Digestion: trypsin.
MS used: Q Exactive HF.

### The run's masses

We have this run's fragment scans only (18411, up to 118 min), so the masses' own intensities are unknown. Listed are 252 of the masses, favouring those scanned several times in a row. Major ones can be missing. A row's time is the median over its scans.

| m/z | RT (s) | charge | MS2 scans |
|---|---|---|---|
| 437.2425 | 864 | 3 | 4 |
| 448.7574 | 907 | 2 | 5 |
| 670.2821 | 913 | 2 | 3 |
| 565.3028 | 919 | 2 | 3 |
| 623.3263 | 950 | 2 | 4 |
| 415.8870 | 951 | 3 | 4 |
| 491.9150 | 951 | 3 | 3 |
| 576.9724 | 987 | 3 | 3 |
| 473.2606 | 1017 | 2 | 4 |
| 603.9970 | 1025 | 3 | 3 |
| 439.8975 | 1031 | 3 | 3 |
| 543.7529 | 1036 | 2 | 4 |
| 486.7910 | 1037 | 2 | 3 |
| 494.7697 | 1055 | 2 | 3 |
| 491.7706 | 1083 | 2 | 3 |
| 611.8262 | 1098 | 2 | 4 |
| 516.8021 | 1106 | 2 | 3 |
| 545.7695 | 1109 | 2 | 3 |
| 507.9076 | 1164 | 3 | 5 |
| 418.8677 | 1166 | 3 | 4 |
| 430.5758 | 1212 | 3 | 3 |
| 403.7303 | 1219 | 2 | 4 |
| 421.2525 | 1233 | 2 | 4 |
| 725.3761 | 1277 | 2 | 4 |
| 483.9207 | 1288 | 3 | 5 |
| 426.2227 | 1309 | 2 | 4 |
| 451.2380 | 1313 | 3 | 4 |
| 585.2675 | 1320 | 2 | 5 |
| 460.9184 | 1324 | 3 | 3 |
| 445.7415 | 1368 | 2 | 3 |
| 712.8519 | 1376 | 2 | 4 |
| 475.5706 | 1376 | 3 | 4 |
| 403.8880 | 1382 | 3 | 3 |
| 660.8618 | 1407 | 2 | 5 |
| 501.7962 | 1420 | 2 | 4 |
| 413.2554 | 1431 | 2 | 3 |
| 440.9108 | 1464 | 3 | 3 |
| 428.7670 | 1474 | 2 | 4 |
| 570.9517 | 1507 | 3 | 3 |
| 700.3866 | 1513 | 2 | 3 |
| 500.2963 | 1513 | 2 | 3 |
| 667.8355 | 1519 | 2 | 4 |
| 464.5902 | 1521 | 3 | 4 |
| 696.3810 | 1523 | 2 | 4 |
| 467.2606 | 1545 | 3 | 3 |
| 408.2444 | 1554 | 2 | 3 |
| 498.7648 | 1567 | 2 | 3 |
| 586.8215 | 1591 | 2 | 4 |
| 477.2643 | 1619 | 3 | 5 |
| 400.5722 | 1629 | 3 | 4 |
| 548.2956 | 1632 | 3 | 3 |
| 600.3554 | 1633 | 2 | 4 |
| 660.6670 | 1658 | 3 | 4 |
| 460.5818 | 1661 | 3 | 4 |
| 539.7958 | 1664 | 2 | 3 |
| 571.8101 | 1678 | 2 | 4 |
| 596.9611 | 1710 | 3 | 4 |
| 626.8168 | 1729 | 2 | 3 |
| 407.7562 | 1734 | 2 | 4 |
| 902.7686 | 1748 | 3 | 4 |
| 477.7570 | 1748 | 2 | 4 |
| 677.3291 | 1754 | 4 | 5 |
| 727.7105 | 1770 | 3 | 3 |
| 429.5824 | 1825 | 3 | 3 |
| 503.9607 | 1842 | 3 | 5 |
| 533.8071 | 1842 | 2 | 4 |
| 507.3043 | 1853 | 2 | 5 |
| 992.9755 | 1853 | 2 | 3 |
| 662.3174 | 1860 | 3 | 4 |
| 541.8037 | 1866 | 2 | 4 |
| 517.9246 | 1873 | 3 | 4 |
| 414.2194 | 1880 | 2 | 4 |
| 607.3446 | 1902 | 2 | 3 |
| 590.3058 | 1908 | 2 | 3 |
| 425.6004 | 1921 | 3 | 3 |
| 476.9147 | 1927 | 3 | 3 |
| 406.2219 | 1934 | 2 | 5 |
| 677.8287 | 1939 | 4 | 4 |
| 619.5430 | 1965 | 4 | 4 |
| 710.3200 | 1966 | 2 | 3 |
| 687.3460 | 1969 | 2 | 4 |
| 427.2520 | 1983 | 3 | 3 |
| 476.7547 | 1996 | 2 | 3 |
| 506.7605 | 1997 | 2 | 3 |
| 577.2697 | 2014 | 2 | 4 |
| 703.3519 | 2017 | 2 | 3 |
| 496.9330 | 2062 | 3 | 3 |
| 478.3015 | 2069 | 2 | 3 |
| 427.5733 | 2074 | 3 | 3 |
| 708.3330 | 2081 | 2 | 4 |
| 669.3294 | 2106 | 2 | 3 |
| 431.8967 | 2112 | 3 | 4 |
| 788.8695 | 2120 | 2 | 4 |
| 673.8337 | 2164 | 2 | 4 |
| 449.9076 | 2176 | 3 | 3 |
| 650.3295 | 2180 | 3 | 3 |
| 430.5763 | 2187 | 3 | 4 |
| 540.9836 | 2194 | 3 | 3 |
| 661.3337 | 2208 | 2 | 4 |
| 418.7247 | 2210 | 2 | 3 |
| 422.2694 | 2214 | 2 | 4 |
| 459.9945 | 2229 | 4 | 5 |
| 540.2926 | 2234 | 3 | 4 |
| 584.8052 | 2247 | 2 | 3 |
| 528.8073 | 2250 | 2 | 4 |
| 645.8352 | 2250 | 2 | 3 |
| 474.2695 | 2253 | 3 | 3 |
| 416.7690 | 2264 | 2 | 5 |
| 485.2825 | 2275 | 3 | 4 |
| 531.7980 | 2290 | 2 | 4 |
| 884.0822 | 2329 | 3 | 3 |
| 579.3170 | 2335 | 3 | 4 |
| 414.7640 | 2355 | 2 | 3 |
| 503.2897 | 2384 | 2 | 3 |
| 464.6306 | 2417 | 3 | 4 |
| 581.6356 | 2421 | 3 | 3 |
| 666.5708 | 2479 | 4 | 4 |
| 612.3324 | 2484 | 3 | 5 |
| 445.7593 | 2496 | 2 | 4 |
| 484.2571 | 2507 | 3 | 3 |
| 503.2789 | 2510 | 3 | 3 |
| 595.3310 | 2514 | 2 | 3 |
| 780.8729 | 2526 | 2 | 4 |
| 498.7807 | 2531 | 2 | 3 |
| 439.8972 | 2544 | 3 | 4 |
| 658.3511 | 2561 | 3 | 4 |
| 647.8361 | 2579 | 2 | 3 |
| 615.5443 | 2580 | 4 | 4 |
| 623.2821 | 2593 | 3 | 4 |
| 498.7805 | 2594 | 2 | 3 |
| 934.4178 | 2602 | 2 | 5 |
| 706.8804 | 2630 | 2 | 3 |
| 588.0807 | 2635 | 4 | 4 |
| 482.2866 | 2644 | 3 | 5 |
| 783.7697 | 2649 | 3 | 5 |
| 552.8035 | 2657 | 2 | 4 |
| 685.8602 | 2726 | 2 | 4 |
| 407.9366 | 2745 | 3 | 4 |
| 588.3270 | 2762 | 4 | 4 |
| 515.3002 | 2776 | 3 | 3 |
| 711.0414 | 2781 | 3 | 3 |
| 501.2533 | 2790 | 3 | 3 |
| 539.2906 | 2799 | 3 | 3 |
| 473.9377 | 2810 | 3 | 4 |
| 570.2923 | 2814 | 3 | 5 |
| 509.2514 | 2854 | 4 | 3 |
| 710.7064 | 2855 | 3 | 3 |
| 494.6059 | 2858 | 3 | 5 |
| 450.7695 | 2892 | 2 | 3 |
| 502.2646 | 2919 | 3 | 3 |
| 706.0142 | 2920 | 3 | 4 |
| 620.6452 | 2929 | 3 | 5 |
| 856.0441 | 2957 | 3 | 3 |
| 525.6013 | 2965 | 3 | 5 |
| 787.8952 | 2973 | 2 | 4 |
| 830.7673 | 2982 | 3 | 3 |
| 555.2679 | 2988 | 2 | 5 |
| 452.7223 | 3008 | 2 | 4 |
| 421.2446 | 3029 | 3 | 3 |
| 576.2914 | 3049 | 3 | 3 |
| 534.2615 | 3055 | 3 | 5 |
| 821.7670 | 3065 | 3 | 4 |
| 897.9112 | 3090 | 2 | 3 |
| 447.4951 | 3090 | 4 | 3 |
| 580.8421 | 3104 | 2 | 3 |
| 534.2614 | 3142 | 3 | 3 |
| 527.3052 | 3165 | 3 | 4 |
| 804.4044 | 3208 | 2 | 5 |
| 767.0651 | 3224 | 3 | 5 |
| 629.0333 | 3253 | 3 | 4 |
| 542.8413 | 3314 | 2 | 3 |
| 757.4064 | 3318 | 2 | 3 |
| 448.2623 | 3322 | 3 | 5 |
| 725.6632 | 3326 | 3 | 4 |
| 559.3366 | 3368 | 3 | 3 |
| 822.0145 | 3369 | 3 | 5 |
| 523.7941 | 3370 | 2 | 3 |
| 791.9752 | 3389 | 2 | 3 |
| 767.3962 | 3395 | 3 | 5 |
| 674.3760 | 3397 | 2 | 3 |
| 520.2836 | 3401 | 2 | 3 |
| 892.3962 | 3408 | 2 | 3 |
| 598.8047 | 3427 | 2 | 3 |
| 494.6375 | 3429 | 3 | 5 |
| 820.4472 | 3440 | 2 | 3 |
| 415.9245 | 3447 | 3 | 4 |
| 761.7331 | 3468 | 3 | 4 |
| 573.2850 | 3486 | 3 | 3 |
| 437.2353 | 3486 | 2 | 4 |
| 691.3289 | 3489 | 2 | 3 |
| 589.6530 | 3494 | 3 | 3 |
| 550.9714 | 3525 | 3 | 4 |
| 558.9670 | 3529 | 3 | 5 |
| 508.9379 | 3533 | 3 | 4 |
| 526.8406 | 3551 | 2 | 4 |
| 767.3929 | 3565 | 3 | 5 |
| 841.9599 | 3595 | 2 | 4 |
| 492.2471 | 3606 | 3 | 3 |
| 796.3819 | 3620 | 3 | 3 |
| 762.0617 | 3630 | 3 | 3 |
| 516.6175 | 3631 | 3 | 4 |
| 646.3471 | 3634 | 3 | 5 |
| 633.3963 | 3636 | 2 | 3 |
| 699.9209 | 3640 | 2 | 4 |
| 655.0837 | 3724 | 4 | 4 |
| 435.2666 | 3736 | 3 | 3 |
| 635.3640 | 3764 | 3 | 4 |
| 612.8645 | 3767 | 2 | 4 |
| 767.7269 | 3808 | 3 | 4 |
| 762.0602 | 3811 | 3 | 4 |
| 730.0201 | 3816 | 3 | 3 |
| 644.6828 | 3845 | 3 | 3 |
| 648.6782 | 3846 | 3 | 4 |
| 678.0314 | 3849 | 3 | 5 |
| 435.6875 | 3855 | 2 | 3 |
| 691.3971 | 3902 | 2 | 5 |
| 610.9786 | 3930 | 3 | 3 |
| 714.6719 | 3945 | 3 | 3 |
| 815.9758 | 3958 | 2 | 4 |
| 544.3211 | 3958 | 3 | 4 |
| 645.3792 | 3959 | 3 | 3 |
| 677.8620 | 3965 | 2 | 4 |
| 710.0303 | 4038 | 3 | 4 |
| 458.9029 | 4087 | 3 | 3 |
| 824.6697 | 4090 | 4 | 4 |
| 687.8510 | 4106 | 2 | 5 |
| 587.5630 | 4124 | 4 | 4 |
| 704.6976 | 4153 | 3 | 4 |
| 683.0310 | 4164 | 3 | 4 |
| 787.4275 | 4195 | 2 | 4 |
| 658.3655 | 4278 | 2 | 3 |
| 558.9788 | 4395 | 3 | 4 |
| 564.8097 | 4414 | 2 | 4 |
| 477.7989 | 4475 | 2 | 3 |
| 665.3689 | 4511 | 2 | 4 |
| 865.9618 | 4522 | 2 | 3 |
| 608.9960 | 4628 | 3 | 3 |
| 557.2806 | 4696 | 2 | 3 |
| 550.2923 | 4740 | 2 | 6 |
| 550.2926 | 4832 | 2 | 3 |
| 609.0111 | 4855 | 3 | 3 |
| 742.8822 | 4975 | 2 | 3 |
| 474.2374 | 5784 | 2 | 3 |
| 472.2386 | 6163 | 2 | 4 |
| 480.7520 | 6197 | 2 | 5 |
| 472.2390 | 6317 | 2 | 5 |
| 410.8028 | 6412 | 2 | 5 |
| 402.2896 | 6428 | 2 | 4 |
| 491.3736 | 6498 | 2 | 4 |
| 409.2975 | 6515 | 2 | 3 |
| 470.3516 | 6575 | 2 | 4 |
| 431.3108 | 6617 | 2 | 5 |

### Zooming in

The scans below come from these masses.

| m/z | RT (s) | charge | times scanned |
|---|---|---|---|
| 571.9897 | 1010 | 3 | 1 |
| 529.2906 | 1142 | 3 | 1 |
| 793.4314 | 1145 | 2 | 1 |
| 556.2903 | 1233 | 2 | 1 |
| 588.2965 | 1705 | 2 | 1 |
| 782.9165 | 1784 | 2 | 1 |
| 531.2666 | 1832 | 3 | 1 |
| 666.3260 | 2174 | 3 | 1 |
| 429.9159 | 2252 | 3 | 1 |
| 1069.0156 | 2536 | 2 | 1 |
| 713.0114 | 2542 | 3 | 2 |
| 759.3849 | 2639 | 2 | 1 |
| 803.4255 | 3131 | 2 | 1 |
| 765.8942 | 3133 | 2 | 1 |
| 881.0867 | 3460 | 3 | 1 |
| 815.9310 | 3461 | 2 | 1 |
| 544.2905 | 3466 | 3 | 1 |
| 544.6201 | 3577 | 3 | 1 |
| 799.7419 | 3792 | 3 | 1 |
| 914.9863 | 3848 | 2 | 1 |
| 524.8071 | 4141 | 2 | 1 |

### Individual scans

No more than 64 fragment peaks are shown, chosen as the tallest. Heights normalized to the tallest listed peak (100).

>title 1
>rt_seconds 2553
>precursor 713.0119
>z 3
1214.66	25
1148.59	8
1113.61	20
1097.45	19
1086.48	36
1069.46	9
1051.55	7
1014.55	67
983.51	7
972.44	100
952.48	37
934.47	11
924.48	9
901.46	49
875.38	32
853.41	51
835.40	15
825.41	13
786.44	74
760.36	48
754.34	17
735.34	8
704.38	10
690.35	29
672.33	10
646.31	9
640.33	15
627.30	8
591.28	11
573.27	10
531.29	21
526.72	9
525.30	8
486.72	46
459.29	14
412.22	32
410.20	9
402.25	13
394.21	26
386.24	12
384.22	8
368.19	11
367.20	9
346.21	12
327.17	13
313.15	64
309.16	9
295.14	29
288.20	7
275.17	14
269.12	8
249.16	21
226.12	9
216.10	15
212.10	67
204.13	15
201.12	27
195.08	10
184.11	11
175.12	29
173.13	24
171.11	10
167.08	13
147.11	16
What it could be:
1. VPAGTTYYVVNPDNDENLR, probability 99%
Peak identities: 175.12 [y1+], 226.12 [int. PAG], 288.20 [y2+], 327.17 [int. PAGT], 402.25 [y3+], 486.72 [y8++], 531.29 [y4+], 591.28 [int. PAGTTY], 646.31 [y5+], 672.33 [b7-H2O+], 690.35 [b7+], 760.36 [y6+], 825.41 [a8+], 835.40 [b8-H2O+], 853.41 [b8+], 875.38 [y7+], 924.48 [a9+], 934.47 [b9-H2O+], 952.48 [b9+], 972.44 [y8+], 1051.55 [b10+], 1069.46 [y9-NH3+], 1086.48 [y9+]

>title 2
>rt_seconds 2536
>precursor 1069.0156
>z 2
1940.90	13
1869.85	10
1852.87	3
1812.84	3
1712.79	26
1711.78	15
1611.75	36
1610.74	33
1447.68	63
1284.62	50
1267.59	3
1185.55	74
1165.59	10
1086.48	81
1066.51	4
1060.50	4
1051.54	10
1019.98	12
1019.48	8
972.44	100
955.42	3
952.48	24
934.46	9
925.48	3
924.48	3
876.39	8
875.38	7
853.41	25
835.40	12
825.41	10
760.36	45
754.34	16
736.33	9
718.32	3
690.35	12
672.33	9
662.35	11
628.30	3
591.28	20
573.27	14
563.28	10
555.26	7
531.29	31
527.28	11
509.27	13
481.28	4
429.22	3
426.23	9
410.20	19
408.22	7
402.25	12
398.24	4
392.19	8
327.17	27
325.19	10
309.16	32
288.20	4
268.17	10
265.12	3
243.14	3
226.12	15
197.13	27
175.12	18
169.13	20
The same neutral mass as scan 1, in a different charge state and at about the same time. Recurring here: scan 1's y1+, y2+, y3+, y4+, y6+, y7+, y8+ and y9+.
What it could be:
1. VPAGTTYYVVNPDNDENLR, probability 99%
Peak identities: 169.13 [a2+], 175.12 [y1+], 197.13 [b2+], 226.12 [int. PAG], 265.12 [int. TY], 268.17 [b3+], 288.20 [y2+], 325.19 [b4+], 327.17 [int. PAGT], 398.24 [a5+], 402.25 [y3+], 408.22 [b5-H2O+], 426.23 [b5+], 509.27 [b6-H2O+], 527.28 [b6+], 531.29 [y4+], 591.28 [int. PAGTTY], 628.30 [y5-H2O+], 662.35 [a7+], 672.33 [b7-H2O+], 690.35 [b7+], 760.36 [y6+], 825.41 [a8+], 835.40 [b8-H2O+], 853.41 [b8+], 875.38 [y7+], 876.39 [y7+ isotope], 924.48 [a9+], 925.48 [a9+ isotope], 934.46 [b9-H2O+], 952.48 [b9+], 955.42 [y8-NH3+], 972.44 [y8+], 1019.48 [y18++], 1019.98 [y18++ isotope], 1051.54 [b10+], 1060.50 [p-NH3++], 1086.48 [y9+], 1165.59 [b11+], 1185.55 [y10+], 1267.59 [y11-NH3+], 1284.62 [y11+], 1447.68 [y12+], 1610.74 [y13+], 1611.75 [y13+ isotope], 1711.78 [y14+], 1712.79 [y14+ isotope], 1812.84 [y15+], 1869.85 [y16+], 1940.90 [y17+]

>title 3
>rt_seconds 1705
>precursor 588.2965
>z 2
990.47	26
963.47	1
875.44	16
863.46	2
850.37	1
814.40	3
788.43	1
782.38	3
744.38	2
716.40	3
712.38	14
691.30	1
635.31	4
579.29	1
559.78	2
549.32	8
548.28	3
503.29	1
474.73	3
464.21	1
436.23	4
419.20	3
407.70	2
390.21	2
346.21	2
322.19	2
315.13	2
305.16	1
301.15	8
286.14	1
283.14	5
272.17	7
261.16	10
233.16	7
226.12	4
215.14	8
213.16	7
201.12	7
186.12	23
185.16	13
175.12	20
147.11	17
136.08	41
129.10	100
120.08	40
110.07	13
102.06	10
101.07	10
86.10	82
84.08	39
What it could be:
1. GKDYYLNFR, probability 99%
Peak identities: 84.08 [Imm-K-NH3], 86.10 [Imm-L/I], 120.08 [Imm-F], 136.08 [Imm-Y], 175.12 [y1+], 186.12 [b2+], 283.14 [b3-H2O+], 301.15 [b3+], 305.16 [y2-NH3+], 322.19 [y2+], 419.20 [y3-NH3+], 436.23 [y3+], 464.21 [b4+], 549.32 [y4+], 559.78 [y8++], 579.29 [p-H2O++], 712.38 [y5+], 875.44 [y6+], 990.47 [y7+]

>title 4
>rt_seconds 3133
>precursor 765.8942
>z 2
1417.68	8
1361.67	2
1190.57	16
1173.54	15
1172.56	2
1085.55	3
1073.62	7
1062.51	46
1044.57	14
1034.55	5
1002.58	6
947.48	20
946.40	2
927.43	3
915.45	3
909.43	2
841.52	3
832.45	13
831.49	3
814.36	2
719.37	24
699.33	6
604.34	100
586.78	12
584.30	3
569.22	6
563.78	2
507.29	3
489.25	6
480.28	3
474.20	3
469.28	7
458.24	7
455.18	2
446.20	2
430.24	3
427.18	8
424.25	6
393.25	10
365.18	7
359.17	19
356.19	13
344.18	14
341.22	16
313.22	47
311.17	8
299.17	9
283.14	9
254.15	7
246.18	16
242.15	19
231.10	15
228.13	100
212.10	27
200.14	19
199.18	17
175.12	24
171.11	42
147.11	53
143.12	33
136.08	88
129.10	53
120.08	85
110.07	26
What it could be:
1. IGGLQDDIDPNFVK, probability 99%
Peak identities: 120.08 [Imm-F], 129.10 [y1-H2O+], 143.12 [a2+], 147.11 [y1+], 171.11 [b2+], 200.14 [a3+], 212.10 [int. PN], 228.13 [b3+], 242.15 [int. LQ], 246.18 [y2+], 299.17 [int. GLQ], 313.22 [a4+], 341.22 [b4+], 356.19 [int. GGLQ], 359.17 [int. PNF], 393.25 [y3+], 458.24 [int. PNFV], 469.28 [b5+], 474.20 [int. DPNF], 507.29 [y4+], 584.30 [b6+], 586.78 [y10-H2O++], 604.34 [y5+], 699.33 [b7+], 719.37 [y6+], 832.45 [y7+], 909.43 [b9-H2O+], 927.43 [b9+], 947.48 [y8+], 1062.51 [y9+], 1172.56 [y10-H2O+], 1173.54 [y10-NH3+], 1190.57 [y10+], 1417.68 [y13+]

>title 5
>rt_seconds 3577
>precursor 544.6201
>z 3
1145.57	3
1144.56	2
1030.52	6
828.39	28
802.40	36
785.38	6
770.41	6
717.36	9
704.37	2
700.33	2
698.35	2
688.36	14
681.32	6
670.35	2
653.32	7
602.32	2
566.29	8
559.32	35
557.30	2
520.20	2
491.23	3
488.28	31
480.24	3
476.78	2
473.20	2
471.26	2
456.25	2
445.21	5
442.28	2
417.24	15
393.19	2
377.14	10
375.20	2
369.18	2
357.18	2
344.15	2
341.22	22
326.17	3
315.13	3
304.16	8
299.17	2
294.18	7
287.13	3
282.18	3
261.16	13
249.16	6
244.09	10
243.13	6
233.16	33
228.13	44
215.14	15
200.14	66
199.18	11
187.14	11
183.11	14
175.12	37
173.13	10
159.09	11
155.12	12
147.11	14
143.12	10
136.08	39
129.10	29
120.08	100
What it could be:
1. NIIFNDINEAALQ(deam)R, probability 99%
Peak identities: 120.08 [Imm-F], 175.12 [y1+], 200.14 [a2+], 215.14 [int. LQ(deam)-CO], 228.13 [b2+], 233.16 [int. IF-CO], 243.13 [int. LQ(deam)], 244.09 [int. NE], 261.16 [int. IF], 287.13 [y2-NH3+], 304.16 [y2+], 315.13 [int. NEA], 341.22 [b3+], 357.18 [int. INE], 375.20 [int. IFN], 377.14 [int. FND], 393.19 [y7-NH3++], 417.24 [y3+], 471.26 [b4-NH3+], 488.28 [b4+], 559.32 [y5+], 602.32 [b5+], 670.35 [y6-H2O+], 688.36 [y6+], 700.33 [b6-NH3+], 717.36 [b6+], 785.38 [y7-NH3+], 802.40 [y7+], 1030.52 [y9+], 1144.56 [b10+], 1145.57 [b10+ isotope]

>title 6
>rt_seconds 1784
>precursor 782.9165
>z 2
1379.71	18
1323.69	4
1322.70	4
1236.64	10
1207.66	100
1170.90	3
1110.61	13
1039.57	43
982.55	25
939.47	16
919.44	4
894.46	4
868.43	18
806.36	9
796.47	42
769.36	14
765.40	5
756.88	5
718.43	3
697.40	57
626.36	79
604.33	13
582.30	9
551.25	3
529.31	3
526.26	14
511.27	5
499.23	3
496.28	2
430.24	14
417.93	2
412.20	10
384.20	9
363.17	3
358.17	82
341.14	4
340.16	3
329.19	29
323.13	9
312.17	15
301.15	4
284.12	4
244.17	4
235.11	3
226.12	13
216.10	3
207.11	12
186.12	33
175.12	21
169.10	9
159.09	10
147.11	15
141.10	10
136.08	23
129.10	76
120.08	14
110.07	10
What it could be:
1. GKGDPAGWVAPVTPGR, probability 99%
Peak identities: 159.09 [Imm-W], 169.10 [b2-NH3+], 175.12 [y1+], 186.12 [b2+], 226.12 [b3-NH3+], 284.12 [int. DPA], 301.15 [int. KGD], 312.17 [y3-NH3+], 329.19 [y3+], 340.16 [b4-H2O+], 341.14 [b4-NH3+], 358.17 [b4+], 412.20 [int. PAGW], 430.24 [y4+], 511.27 [int. PAGWV], 526.26 [b6+], 529.31 [y5+], 582.30 [int. PAGWVA], 604.33 [y12++], 626.36 [y6+], 697.40 [y7+], 769.36 [b8+], 796.47 [y8+], 868.43 [b9+], 939.47 [b10+], 982.55 [y9+], 1039.57 [y10+], 1110.61 [y11+], 1207.66 [y12+], 1236.64 [b13+], 1322.70 [y13+], 1323.69 [y13+ isotope], 1379.71 [y14+]

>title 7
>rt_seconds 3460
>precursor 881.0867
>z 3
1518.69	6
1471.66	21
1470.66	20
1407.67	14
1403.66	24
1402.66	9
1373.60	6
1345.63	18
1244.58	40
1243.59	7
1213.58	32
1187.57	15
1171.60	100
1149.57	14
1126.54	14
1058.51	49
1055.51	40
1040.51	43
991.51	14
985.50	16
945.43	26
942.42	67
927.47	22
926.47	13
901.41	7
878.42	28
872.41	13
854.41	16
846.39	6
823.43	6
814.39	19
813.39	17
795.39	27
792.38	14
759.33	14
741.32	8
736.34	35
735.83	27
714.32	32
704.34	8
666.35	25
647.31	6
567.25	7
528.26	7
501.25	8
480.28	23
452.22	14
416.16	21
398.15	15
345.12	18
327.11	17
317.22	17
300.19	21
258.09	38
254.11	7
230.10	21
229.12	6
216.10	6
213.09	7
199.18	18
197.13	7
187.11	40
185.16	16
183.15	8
What it could be: unknown

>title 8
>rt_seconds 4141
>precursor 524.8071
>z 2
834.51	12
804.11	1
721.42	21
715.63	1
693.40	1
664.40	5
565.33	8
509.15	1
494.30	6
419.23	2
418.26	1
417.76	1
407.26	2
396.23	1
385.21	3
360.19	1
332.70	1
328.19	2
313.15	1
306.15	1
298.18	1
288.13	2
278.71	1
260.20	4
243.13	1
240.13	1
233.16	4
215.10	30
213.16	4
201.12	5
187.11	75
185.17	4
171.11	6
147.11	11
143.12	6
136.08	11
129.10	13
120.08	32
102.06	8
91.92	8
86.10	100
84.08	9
What it could be:
1. DVLGVASFLK, probability 99%
Peak identities: 84.08 [Imm-K-NH3], 86.10 [Imm-L/I], 120.08 [Imm-F], 129.10 [y1-H2O+], 143.12 [int. LG-CO], 147.11 [y1+], 171.11 [int. LG], 185.17 [int. VL-CO], 187.11 [a2+], 213.16 [int. VL], 215.10 [b2+], 260.20 [y2+], 288.13 [int. ASF-H2O], 306.15 [int. ASF], 328.19 [b3+], 332.70 [y6++], 385.21 [b4+], 407.26 [y3+], 417.76 [y8++], 419.23 [int. ASFL], 494.30 [y4+], 565.33 [y5+], 664.40 [y6+], 721.42 [y7+], 834.51 [y8+]

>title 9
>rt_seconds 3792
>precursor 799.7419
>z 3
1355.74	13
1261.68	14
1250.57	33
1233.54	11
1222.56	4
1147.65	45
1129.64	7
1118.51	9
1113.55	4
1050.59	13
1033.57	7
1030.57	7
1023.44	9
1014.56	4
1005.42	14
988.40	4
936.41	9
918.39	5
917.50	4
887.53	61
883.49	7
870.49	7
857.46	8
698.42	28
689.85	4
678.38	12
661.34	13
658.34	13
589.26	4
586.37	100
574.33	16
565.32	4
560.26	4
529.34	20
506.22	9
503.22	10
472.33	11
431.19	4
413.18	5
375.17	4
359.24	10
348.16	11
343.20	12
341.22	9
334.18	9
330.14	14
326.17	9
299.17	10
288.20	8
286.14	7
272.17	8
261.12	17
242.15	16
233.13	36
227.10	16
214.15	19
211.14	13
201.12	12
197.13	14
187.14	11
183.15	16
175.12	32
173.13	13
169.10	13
What it could be:
1. VGYGETSNQSINPYSTLGGLAIR, probability 99%
Peak identities: 173.13 [int. SI-CO], 175.12 [y1+], 201.12 [int. SI], 233.13 [int. PY-CO], 242.15 [int. GLA], 261.12 [int. PY], 288.20 [y2+], 299.17 [int. GGLA], 330.14 [int. PYS-H2O], 341.22 [int. LGGL], 348.16 [int. PYS], 359.24 [y3+], 375.17 [int. NPY], 472.33 [y4+], 506.22 [b5+], 529.34 [y5+], 565.32 [y11-H2O++], 574.33 [y11++], 586.37 [y6+], 589.26 [b6-H2O+], 887.53 [y9+], 918.39 [b9-H2O+], 936.41 [b9+], 1005.42 [b10-H2O+], 1023.44 [b10+], 1033.57 [y10-NH3+], 1050.59 [y10+], 1118.51 [b11-H2O+], 1129.64 [y11-H2O+], 1147.65 [y11+], 1233.54 [b12-NH3+], 1250.57 [b12+], 1261.68 [y12+]

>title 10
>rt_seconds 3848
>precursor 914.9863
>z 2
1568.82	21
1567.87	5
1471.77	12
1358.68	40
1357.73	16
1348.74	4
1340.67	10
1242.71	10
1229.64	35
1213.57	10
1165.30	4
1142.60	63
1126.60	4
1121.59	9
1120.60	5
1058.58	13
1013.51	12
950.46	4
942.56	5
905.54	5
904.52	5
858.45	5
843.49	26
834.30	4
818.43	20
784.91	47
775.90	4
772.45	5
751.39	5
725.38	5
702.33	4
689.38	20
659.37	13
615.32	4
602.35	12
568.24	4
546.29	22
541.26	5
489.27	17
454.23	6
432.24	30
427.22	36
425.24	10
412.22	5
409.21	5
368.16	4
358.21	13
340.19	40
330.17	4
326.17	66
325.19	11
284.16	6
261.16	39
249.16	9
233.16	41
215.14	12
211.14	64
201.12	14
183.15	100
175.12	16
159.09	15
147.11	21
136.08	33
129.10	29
What it could be:
1. IFPIESPNIESIEVNK, probability 99%
Peak identities: 129.10 [y1-H2O+], 147.11 [y1+], 233.16 [a2+], 261.16 [b2+], 325.19 [int. PNI], 330.17 [int. IES], 340.19 [int. PIE], 358.21 [b3+], 412.22 [int. SPNI], 427.22 [int. PIES], 454.23 [int. PNIE], 489.27 [y4+], 541.26 [int. PNIES], 602.35 [y5+], 615.32 [y11++], 689.38 [y6+], 775.90 [y14-H2O++], 784.91 [y14++], 818.43 [y7+], 858.45 [y15++], 1142.60 [y10+], 1229.64 [y11+], 1340.67 [y12-H2O+], 1358.68 [y12+], 1471.77 [y13+], 1568.82 [b14+]

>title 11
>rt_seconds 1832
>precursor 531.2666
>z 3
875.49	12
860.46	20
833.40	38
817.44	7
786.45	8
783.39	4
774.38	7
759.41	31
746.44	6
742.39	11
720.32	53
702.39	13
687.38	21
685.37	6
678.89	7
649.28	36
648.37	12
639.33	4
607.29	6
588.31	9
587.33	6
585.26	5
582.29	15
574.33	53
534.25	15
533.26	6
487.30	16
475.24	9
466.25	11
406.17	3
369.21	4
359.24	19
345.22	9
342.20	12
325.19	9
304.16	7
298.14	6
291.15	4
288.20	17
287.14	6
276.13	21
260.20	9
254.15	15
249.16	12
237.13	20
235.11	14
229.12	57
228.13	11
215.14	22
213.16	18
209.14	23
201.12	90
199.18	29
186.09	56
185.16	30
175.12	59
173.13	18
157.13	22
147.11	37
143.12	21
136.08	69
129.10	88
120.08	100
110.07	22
What it could be:
1. ANLDGGGFTGQSQALR, probability 99%
Peak identities: 120.08 [Imm-F], 175.12 [y1+], 186.09 [b2+], 287.14 [int. TGQ], 288.20 [y2+], 359.24 [y3+], 487.30 [y4+], 574.33 [y5+], 585.26 [b7+], 685.37 [y6-NH3+], 702.39 [y6+], 742.39 [y7-NH3+], 759.41 [y7+], 860.46 [y8+]

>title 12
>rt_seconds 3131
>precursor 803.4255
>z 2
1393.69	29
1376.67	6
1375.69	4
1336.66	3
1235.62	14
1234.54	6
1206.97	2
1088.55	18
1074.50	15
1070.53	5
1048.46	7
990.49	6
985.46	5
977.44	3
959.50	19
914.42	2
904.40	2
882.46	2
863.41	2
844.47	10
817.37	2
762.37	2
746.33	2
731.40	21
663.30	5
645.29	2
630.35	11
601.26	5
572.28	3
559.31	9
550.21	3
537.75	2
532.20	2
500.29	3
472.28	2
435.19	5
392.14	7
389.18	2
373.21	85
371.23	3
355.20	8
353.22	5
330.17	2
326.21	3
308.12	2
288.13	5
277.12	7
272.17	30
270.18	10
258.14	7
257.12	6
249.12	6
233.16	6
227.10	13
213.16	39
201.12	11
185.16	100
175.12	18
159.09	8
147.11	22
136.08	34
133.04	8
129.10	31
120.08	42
What it could be:
1. VIGTFEDITASVPEK, probability 99%
Peak identities: 120.08 [Imm-F], 129.10 [y1-H2O+], 147.11 [y1+], 185.16 [a2+], 213.16 [b2+], 227.10 [int. PE], 249.12 [int. TF], 258.14 [y2-H2O+], 270.18 [b3+], 277.12 [int. FE], 330.17 [int. DIT], 353.22 [b4-H2O+], 355.20 [y3-H2O+], 371.23 [b4+], 373.21 [y3+], 392.14 [int. FED], 435.19 [int. GTFE], 472.28 [y4+], 500.29 [b5-H2O+], 559.31 [y5+], 630.35 [y6+], 731.40 [y7+], 762.37 [b7+], 844.47 [y8+], 959.50 [y9+], 1070.53 [y10-H2O+], 1088.55 [y10+], 1235.62 [y11+], 1336.66 [y12+], 1375.69 [y13-H2O+], 1376.67 [y13-NH3+], 1393.69 [y13+]

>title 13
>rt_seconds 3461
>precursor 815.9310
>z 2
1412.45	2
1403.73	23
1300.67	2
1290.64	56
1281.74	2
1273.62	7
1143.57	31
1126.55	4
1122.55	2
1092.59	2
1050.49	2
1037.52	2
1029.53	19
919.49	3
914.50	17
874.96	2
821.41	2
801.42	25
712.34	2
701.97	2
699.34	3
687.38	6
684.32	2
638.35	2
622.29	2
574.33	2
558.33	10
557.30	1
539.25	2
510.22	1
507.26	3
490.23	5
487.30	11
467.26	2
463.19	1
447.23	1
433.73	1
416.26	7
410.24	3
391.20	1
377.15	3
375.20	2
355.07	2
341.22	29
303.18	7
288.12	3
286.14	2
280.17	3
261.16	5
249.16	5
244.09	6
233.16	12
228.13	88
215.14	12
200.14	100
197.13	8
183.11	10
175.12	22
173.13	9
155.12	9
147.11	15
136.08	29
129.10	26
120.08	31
Against scan 5, the neutral mass is about 0.99 Da lighter. Shared peaks include that scan's b2+, b3+ and y1+. Moved by the same mass: that scan's y2+ to 303.18, y3+ to 416.26, y5+ to 558.33, y6+ to 687.38, y7+ to 801.42.
What it could be:
1. NIIFNDINEAALQR, probability 99%
Peak identities: 120.08 [Imm-F], 175.12 [y1+], 200.14 [a2+], 228.13 [b2+], 233.16 [int. IF-CO], 244.09 [int. NE], 261.16 [int. IF], 303.18 [y2+], 341.22 [b3+], 375.20 [int. IFN], 377.15 [int. FND], 416.26 [y3+], 487.30 [y4+], 558.33 [y5+], 687.38 [y6+], 801.42 [y7+], 914.50 [y8+], 1029.53 [y9+], 1126.55 [b10-H2O+], 1143.57 [y10+], 1273.62 [y11-NH3+], 1290.64 [y11+], 1403.73 [y12+]

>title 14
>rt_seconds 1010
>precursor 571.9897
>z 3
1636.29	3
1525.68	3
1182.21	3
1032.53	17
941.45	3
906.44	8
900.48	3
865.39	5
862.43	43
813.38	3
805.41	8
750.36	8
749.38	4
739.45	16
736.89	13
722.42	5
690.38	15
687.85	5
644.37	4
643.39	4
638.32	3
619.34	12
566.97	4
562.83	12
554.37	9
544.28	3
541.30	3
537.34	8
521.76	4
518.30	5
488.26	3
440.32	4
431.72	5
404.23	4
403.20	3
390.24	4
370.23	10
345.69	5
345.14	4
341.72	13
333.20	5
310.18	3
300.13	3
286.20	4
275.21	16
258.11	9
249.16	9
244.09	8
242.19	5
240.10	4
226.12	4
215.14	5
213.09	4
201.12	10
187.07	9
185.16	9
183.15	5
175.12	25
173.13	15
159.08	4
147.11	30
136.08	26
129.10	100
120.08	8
What it could be:
1. KIVVNQGLGDATQDKK, probability 99%
Peak identities: 129.10 [y1-H2O+], 147.11 [y1+], 159.08 [int. DA-CO], 187.07 [int. DA], 242.19 [b2+], 244.09 [int. QD], 275.21 [y2+], 300.13 [int. NQG], 310.18 [y5++], 333.20 [b6-NH3++], 341.72 [b6++], 345.14 [int. TQD], 345.69 [y6++], 370.23 [b7++], 390.24 [y3+], 403.20 [y7++], 431.72 [y8++], 440.32 [b4+], 488.26 [y9++], 518.30 [y4+], 537.34 [b5-NH3+], 554.37 [b5+], 619.34 [y5+], 690.38 [y6+], 722.42 [b7-NH3+], 736.89 [y14++], 739.45 [b7+], 805.41 [y7+], 862.43 [y8+], 1032.53 [y10+]

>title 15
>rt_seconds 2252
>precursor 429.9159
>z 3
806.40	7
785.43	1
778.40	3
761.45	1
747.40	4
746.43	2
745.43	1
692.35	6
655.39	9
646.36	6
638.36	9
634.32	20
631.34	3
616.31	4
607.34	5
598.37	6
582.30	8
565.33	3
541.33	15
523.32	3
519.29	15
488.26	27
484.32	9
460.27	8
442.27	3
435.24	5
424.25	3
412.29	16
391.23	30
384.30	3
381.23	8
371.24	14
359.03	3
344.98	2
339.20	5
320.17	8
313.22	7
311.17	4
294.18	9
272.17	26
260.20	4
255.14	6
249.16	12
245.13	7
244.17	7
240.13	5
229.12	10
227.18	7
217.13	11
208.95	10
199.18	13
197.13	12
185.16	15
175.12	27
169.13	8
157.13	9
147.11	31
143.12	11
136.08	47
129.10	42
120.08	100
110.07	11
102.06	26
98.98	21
What it could be:
1. KALVELDGAPFK, probability 99%
Peak identities: 102.06 [Imm-E], 120.08 [Imm-F], 129.10 [y1-H2O+], 147.11 [y1+], 294.18 [y2+], 313.22 [b3+], 384.30 [a4+], 391.23 [y3+], 412.29 [b4+], 488.26 [y9++], 519.29 [y5+], 523.32 [b5-H2O+], 541.33 [b5+], 616.31 [y6-H2O+], 634.32 [y6+], 747.40 [y7+]
Further peaks fit a co-eluting peptide: RYPAFGNLVPR (3+, m/z 430.58): 175.12 [y1+], 272.17 [y2+], 320.17 [b2+], 371.24 [y3+], 484.32 [y4+], 598.37 [y5+], 655.39 [y6+], 692.35 [b6+], 806.40 [b7+]

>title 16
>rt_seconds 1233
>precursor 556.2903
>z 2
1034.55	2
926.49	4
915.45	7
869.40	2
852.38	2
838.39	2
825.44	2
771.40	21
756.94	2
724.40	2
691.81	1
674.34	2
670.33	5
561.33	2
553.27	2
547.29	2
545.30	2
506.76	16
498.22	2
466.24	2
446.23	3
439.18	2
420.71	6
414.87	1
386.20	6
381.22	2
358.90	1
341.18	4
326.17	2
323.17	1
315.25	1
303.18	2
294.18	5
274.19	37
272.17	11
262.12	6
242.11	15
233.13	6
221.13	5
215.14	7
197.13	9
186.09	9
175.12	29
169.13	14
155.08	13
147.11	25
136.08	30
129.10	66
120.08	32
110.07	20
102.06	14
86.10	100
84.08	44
What it could be:
1. VPGSPEVGDVR, probability 98%
Peak identities: 102.06 [Imm-E], 169.13 [a2+], 175.12 [y1+], 197.13 [b2+], 242.11 [int. PGS], 274.19 [y2+], 323.17 [b4-H2O+], 326.17 [int. PEV], 341.18 [b4+], 386.20 [y7++], 420.71 [y8-H2O++], 446.23 [y4+], 498.22 [int. PEVGD], 506.76 [y10++], 545.30 [y5+], 674.34 [y6+], 771.40 [y7+], 838.39 [b9+], 915.45 [y9+]

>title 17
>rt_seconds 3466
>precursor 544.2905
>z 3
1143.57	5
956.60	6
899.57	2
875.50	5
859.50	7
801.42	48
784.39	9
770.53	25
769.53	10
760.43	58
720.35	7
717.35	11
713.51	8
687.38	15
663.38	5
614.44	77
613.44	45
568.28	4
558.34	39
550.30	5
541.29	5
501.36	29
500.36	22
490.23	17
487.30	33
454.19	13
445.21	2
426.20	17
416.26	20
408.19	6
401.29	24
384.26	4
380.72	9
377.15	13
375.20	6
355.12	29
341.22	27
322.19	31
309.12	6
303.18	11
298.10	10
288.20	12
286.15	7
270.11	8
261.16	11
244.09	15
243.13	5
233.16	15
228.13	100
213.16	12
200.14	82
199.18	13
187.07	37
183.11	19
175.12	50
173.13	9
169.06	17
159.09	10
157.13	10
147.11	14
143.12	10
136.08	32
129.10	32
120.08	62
The same neutral mass as scan 13, in a different charge state and at about the same time. Recurring here: that scan's y1+, y2+, y3+, y4+, y5+, y6+, y7+ and y10+.
What it could be:
1. NIIFNDINEAALQR, probability 99%
Peak identities: 120.08 [Imm-F], 175.12 [y1+], 200.14 [a2+], 228.13 [b2+], 286.15 [y2-NH3+], 303.18 [y2+], 341.22 [b3+], 375.20 [int. IFN], 377.15 [int. FND], 416.26 [y3+], 487.30 [y4+], 490.23 [int. IFND], 558.34 [y5+], 687.38 [y6+], 717.35 [b6+], 784.39 [y7-NH3+], 801.42 [y7+], 1143.57 [y10+]

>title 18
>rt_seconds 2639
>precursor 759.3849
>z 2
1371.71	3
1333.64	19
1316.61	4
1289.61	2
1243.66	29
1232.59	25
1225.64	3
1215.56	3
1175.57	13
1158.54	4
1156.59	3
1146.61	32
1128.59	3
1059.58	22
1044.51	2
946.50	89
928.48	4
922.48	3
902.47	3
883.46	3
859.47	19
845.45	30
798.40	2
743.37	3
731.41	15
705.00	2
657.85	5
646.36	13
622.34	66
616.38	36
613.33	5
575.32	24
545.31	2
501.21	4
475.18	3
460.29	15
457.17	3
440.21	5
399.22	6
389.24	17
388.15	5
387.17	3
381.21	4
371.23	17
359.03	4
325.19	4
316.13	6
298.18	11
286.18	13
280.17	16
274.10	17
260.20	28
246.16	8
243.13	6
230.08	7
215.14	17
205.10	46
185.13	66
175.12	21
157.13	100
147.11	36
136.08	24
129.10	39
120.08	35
What it could be:
1. ALTGDNSVNAWELK, probability 99%
Peak identities: 129.10 [y1-H2O+], 147.11 [y1+], 157.13 [a2+], 185.13 [b2+], 215.14 [int. LT], 230.08 [int. DN], 243.13 [int. EL], 260.20 [y2+], 274.10 [int. TGD], 286.18 [b3+], 316.13 [int. WE], 325.19 [b4-H2O+], 371.23 [y3-H2O+], 387.17 [int. AWE], 388.15 [int. TGDN], 389.24 [y3+], 440.21 [b5-H2O+], 501.21 [int. NAWE], 575.32 [y4+], 646.36 [y5+], 743.37 [y6-NH3+], 859.47 [y7+], 928.48 [y8-H2O+], 946.50 [y8+], 1158.54 [y10-NH3+], 1175.57 [y10+], 1215.56 [y11-NH3+], 1232.59 [y11+], 1316.61 [y12-NH3+], 1333.64 [y12+]

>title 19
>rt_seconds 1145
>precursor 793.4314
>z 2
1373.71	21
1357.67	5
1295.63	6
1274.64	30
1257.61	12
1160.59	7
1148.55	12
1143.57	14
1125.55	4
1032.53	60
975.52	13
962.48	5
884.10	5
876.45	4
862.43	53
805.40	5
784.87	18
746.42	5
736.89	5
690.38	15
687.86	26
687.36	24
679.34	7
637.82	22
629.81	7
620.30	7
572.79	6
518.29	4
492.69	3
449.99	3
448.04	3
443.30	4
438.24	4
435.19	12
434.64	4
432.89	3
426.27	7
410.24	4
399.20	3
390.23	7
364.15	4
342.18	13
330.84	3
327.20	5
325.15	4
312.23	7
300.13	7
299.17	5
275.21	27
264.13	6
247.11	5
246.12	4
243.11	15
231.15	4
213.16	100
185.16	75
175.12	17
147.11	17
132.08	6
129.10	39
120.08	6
Compared with scan 14, the neutral mass is about 128.10 Da lighter. Shared peaks include scan 14's y2+, y3+, y4+, y6+, y7+, y8+, y10+ and y14++. Moved by the same mass: that scan's b4+ to 312.23 (b3+ here), b5+ to 426.27 (b4+ here).
What it could be:
1. IVVNQGLGDATQDKK, probability 99%
Peak identities: 129.10 [y1-H2O+], 147.11 [y1+], 185.16 [a2+], 213.16 [b2+], 243.11 [int. NQ], 275.21 [y2+], 299.17 [int. QGL], 300.13 [int. NQG], 312.23 [b3+], 342.18 [int. VNQ], 390.23 [y3+], 399.20 [int. VNQG], 426.27 [b4+], 518.29 [y4+], 637.82 [y12++], 687.36 [y13++], 687.86 [y13++ isotope], 690.38 [y6+], 736.89 [y14++], 805.40 [y7+], 862.43 [y8+], 975.52 [y9+], 1032.53 [y10+], 1143.57 [y11-NH3+], 1160.59 [y11+], 1257.61 [y12-NH3+], 1274.64 [y12+], 1373.71 [y13+]

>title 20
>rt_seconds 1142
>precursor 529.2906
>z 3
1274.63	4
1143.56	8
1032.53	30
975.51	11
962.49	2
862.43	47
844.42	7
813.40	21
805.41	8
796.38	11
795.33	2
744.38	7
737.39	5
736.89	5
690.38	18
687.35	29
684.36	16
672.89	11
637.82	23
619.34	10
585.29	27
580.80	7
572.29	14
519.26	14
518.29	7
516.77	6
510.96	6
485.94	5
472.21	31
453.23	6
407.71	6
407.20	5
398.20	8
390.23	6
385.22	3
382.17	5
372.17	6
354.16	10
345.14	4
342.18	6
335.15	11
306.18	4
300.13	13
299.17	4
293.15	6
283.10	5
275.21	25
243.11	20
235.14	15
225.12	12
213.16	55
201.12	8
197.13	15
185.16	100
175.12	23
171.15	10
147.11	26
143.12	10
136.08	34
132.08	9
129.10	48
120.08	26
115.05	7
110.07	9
The same neutral mass as scan 19, at another charge and at about the same time. The peaks in common include that scan's y7+, y8+, y9+, y10+, y12+, y12++, y13++ and y14++.
What it could be:
1. IVVNQGLGDATQDKK, probability 99%
Peak identities: 129.10 [y1-H2O+], 147.11 [y1+], 185.16 [a2+], 213.16 [b2+], 243.11 [int. NQ], 275.21 [y2+], 299.17 [int. QGL], 300.13 [int. NQG], 342.18 [int. VNQ], 345.14 [int. TQD], 390.23 [y3+], 516.77 [y10++], 518.29 [y4+], 572.29 [y11-NH3++], 580.80 [y11++], 619.34 [y5+], 637.82 [y12++], 687.35 [y13++], 690.38 [y6+], 736.89 [y14++], 737.39 [y14++ isotope], 805.41 [y7+], 844.42 [y8-H2O+], 862.43 [y8+], 975.51 [y9+], 1032.53 [y10+], 1143.56 [y11-NH3+], 1274.63 [y12+]

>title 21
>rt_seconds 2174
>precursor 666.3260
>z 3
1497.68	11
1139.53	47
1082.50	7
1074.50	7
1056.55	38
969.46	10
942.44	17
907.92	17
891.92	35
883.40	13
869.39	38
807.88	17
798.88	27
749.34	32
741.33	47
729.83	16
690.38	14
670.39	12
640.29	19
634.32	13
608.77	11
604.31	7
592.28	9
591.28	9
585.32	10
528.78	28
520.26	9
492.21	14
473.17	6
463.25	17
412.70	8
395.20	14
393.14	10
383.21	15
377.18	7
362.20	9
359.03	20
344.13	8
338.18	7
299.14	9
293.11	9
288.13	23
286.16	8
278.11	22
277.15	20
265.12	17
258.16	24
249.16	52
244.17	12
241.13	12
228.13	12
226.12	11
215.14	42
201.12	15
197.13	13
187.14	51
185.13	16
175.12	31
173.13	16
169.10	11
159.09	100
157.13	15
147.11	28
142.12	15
What it could be:
1. VNWVDDKGNVQTNM(ox)GFR at M+1, probability 80%
2. VN(deam)WVDDKGNVQTNM(ox)GFR, probability 5%
The extra dalton could be deamidation or an isotope peak.
Peak identities, assuming the first: 159.09 [Imm-W], 175.12 [y1+], 634.32 [y11++], 640.29 [y5+], 741.33 [y6+], 749.34 [y13++], 798.88 [y14++], 869.39 [y7+], 883.40 [y15-NH3++], 891.92 [y15++], 1082.50 [y9+], 1139.53 [y10+], 1497.68 [y13+]

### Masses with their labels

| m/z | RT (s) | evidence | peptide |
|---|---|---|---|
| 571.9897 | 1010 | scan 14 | KIVVNQGLGDATQDKK |
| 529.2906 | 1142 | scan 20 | IVVNQGLGDATQDKK |
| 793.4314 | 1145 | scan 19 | IVVNQGLGDATQDKK |
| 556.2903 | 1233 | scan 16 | VPGSPEVGDVR |
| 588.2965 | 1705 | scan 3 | GKDYYLNFR |
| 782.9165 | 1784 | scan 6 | GKGDPAGWVAPVTPGR |
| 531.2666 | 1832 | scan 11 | ANLDGGGFTGQSQALR |
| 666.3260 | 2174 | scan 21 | VNWVDDKGNVQTNM(ox)GFR at M+1 (uncertain) |
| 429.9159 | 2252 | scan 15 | KALVELDGAPFK |
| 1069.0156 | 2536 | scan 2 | VPAGTTYYVVNPDNDENLR |
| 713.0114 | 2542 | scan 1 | VPAGTTYYVVNPDNDENLR |
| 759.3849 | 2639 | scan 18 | ALTGDNSVNAWELK |
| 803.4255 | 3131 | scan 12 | VIGTFEDITASVPEK |
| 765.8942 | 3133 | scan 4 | IGGLQDDIDPNFVK |
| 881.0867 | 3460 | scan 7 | no label |
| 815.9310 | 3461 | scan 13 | NIIFNDINEAALQR |
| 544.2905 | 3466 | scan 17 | NIIFNDINEAALQR |
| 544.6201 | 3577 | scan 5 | NIIFNDINEAALQ(deam)R |
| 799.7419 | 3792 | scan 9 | VGYGETSNQSINPYSTLGGLAIR |
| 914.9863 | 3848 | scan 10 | IFPIESPNIESIEVNK |
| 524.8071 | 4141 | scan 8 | DVLGVASFLK |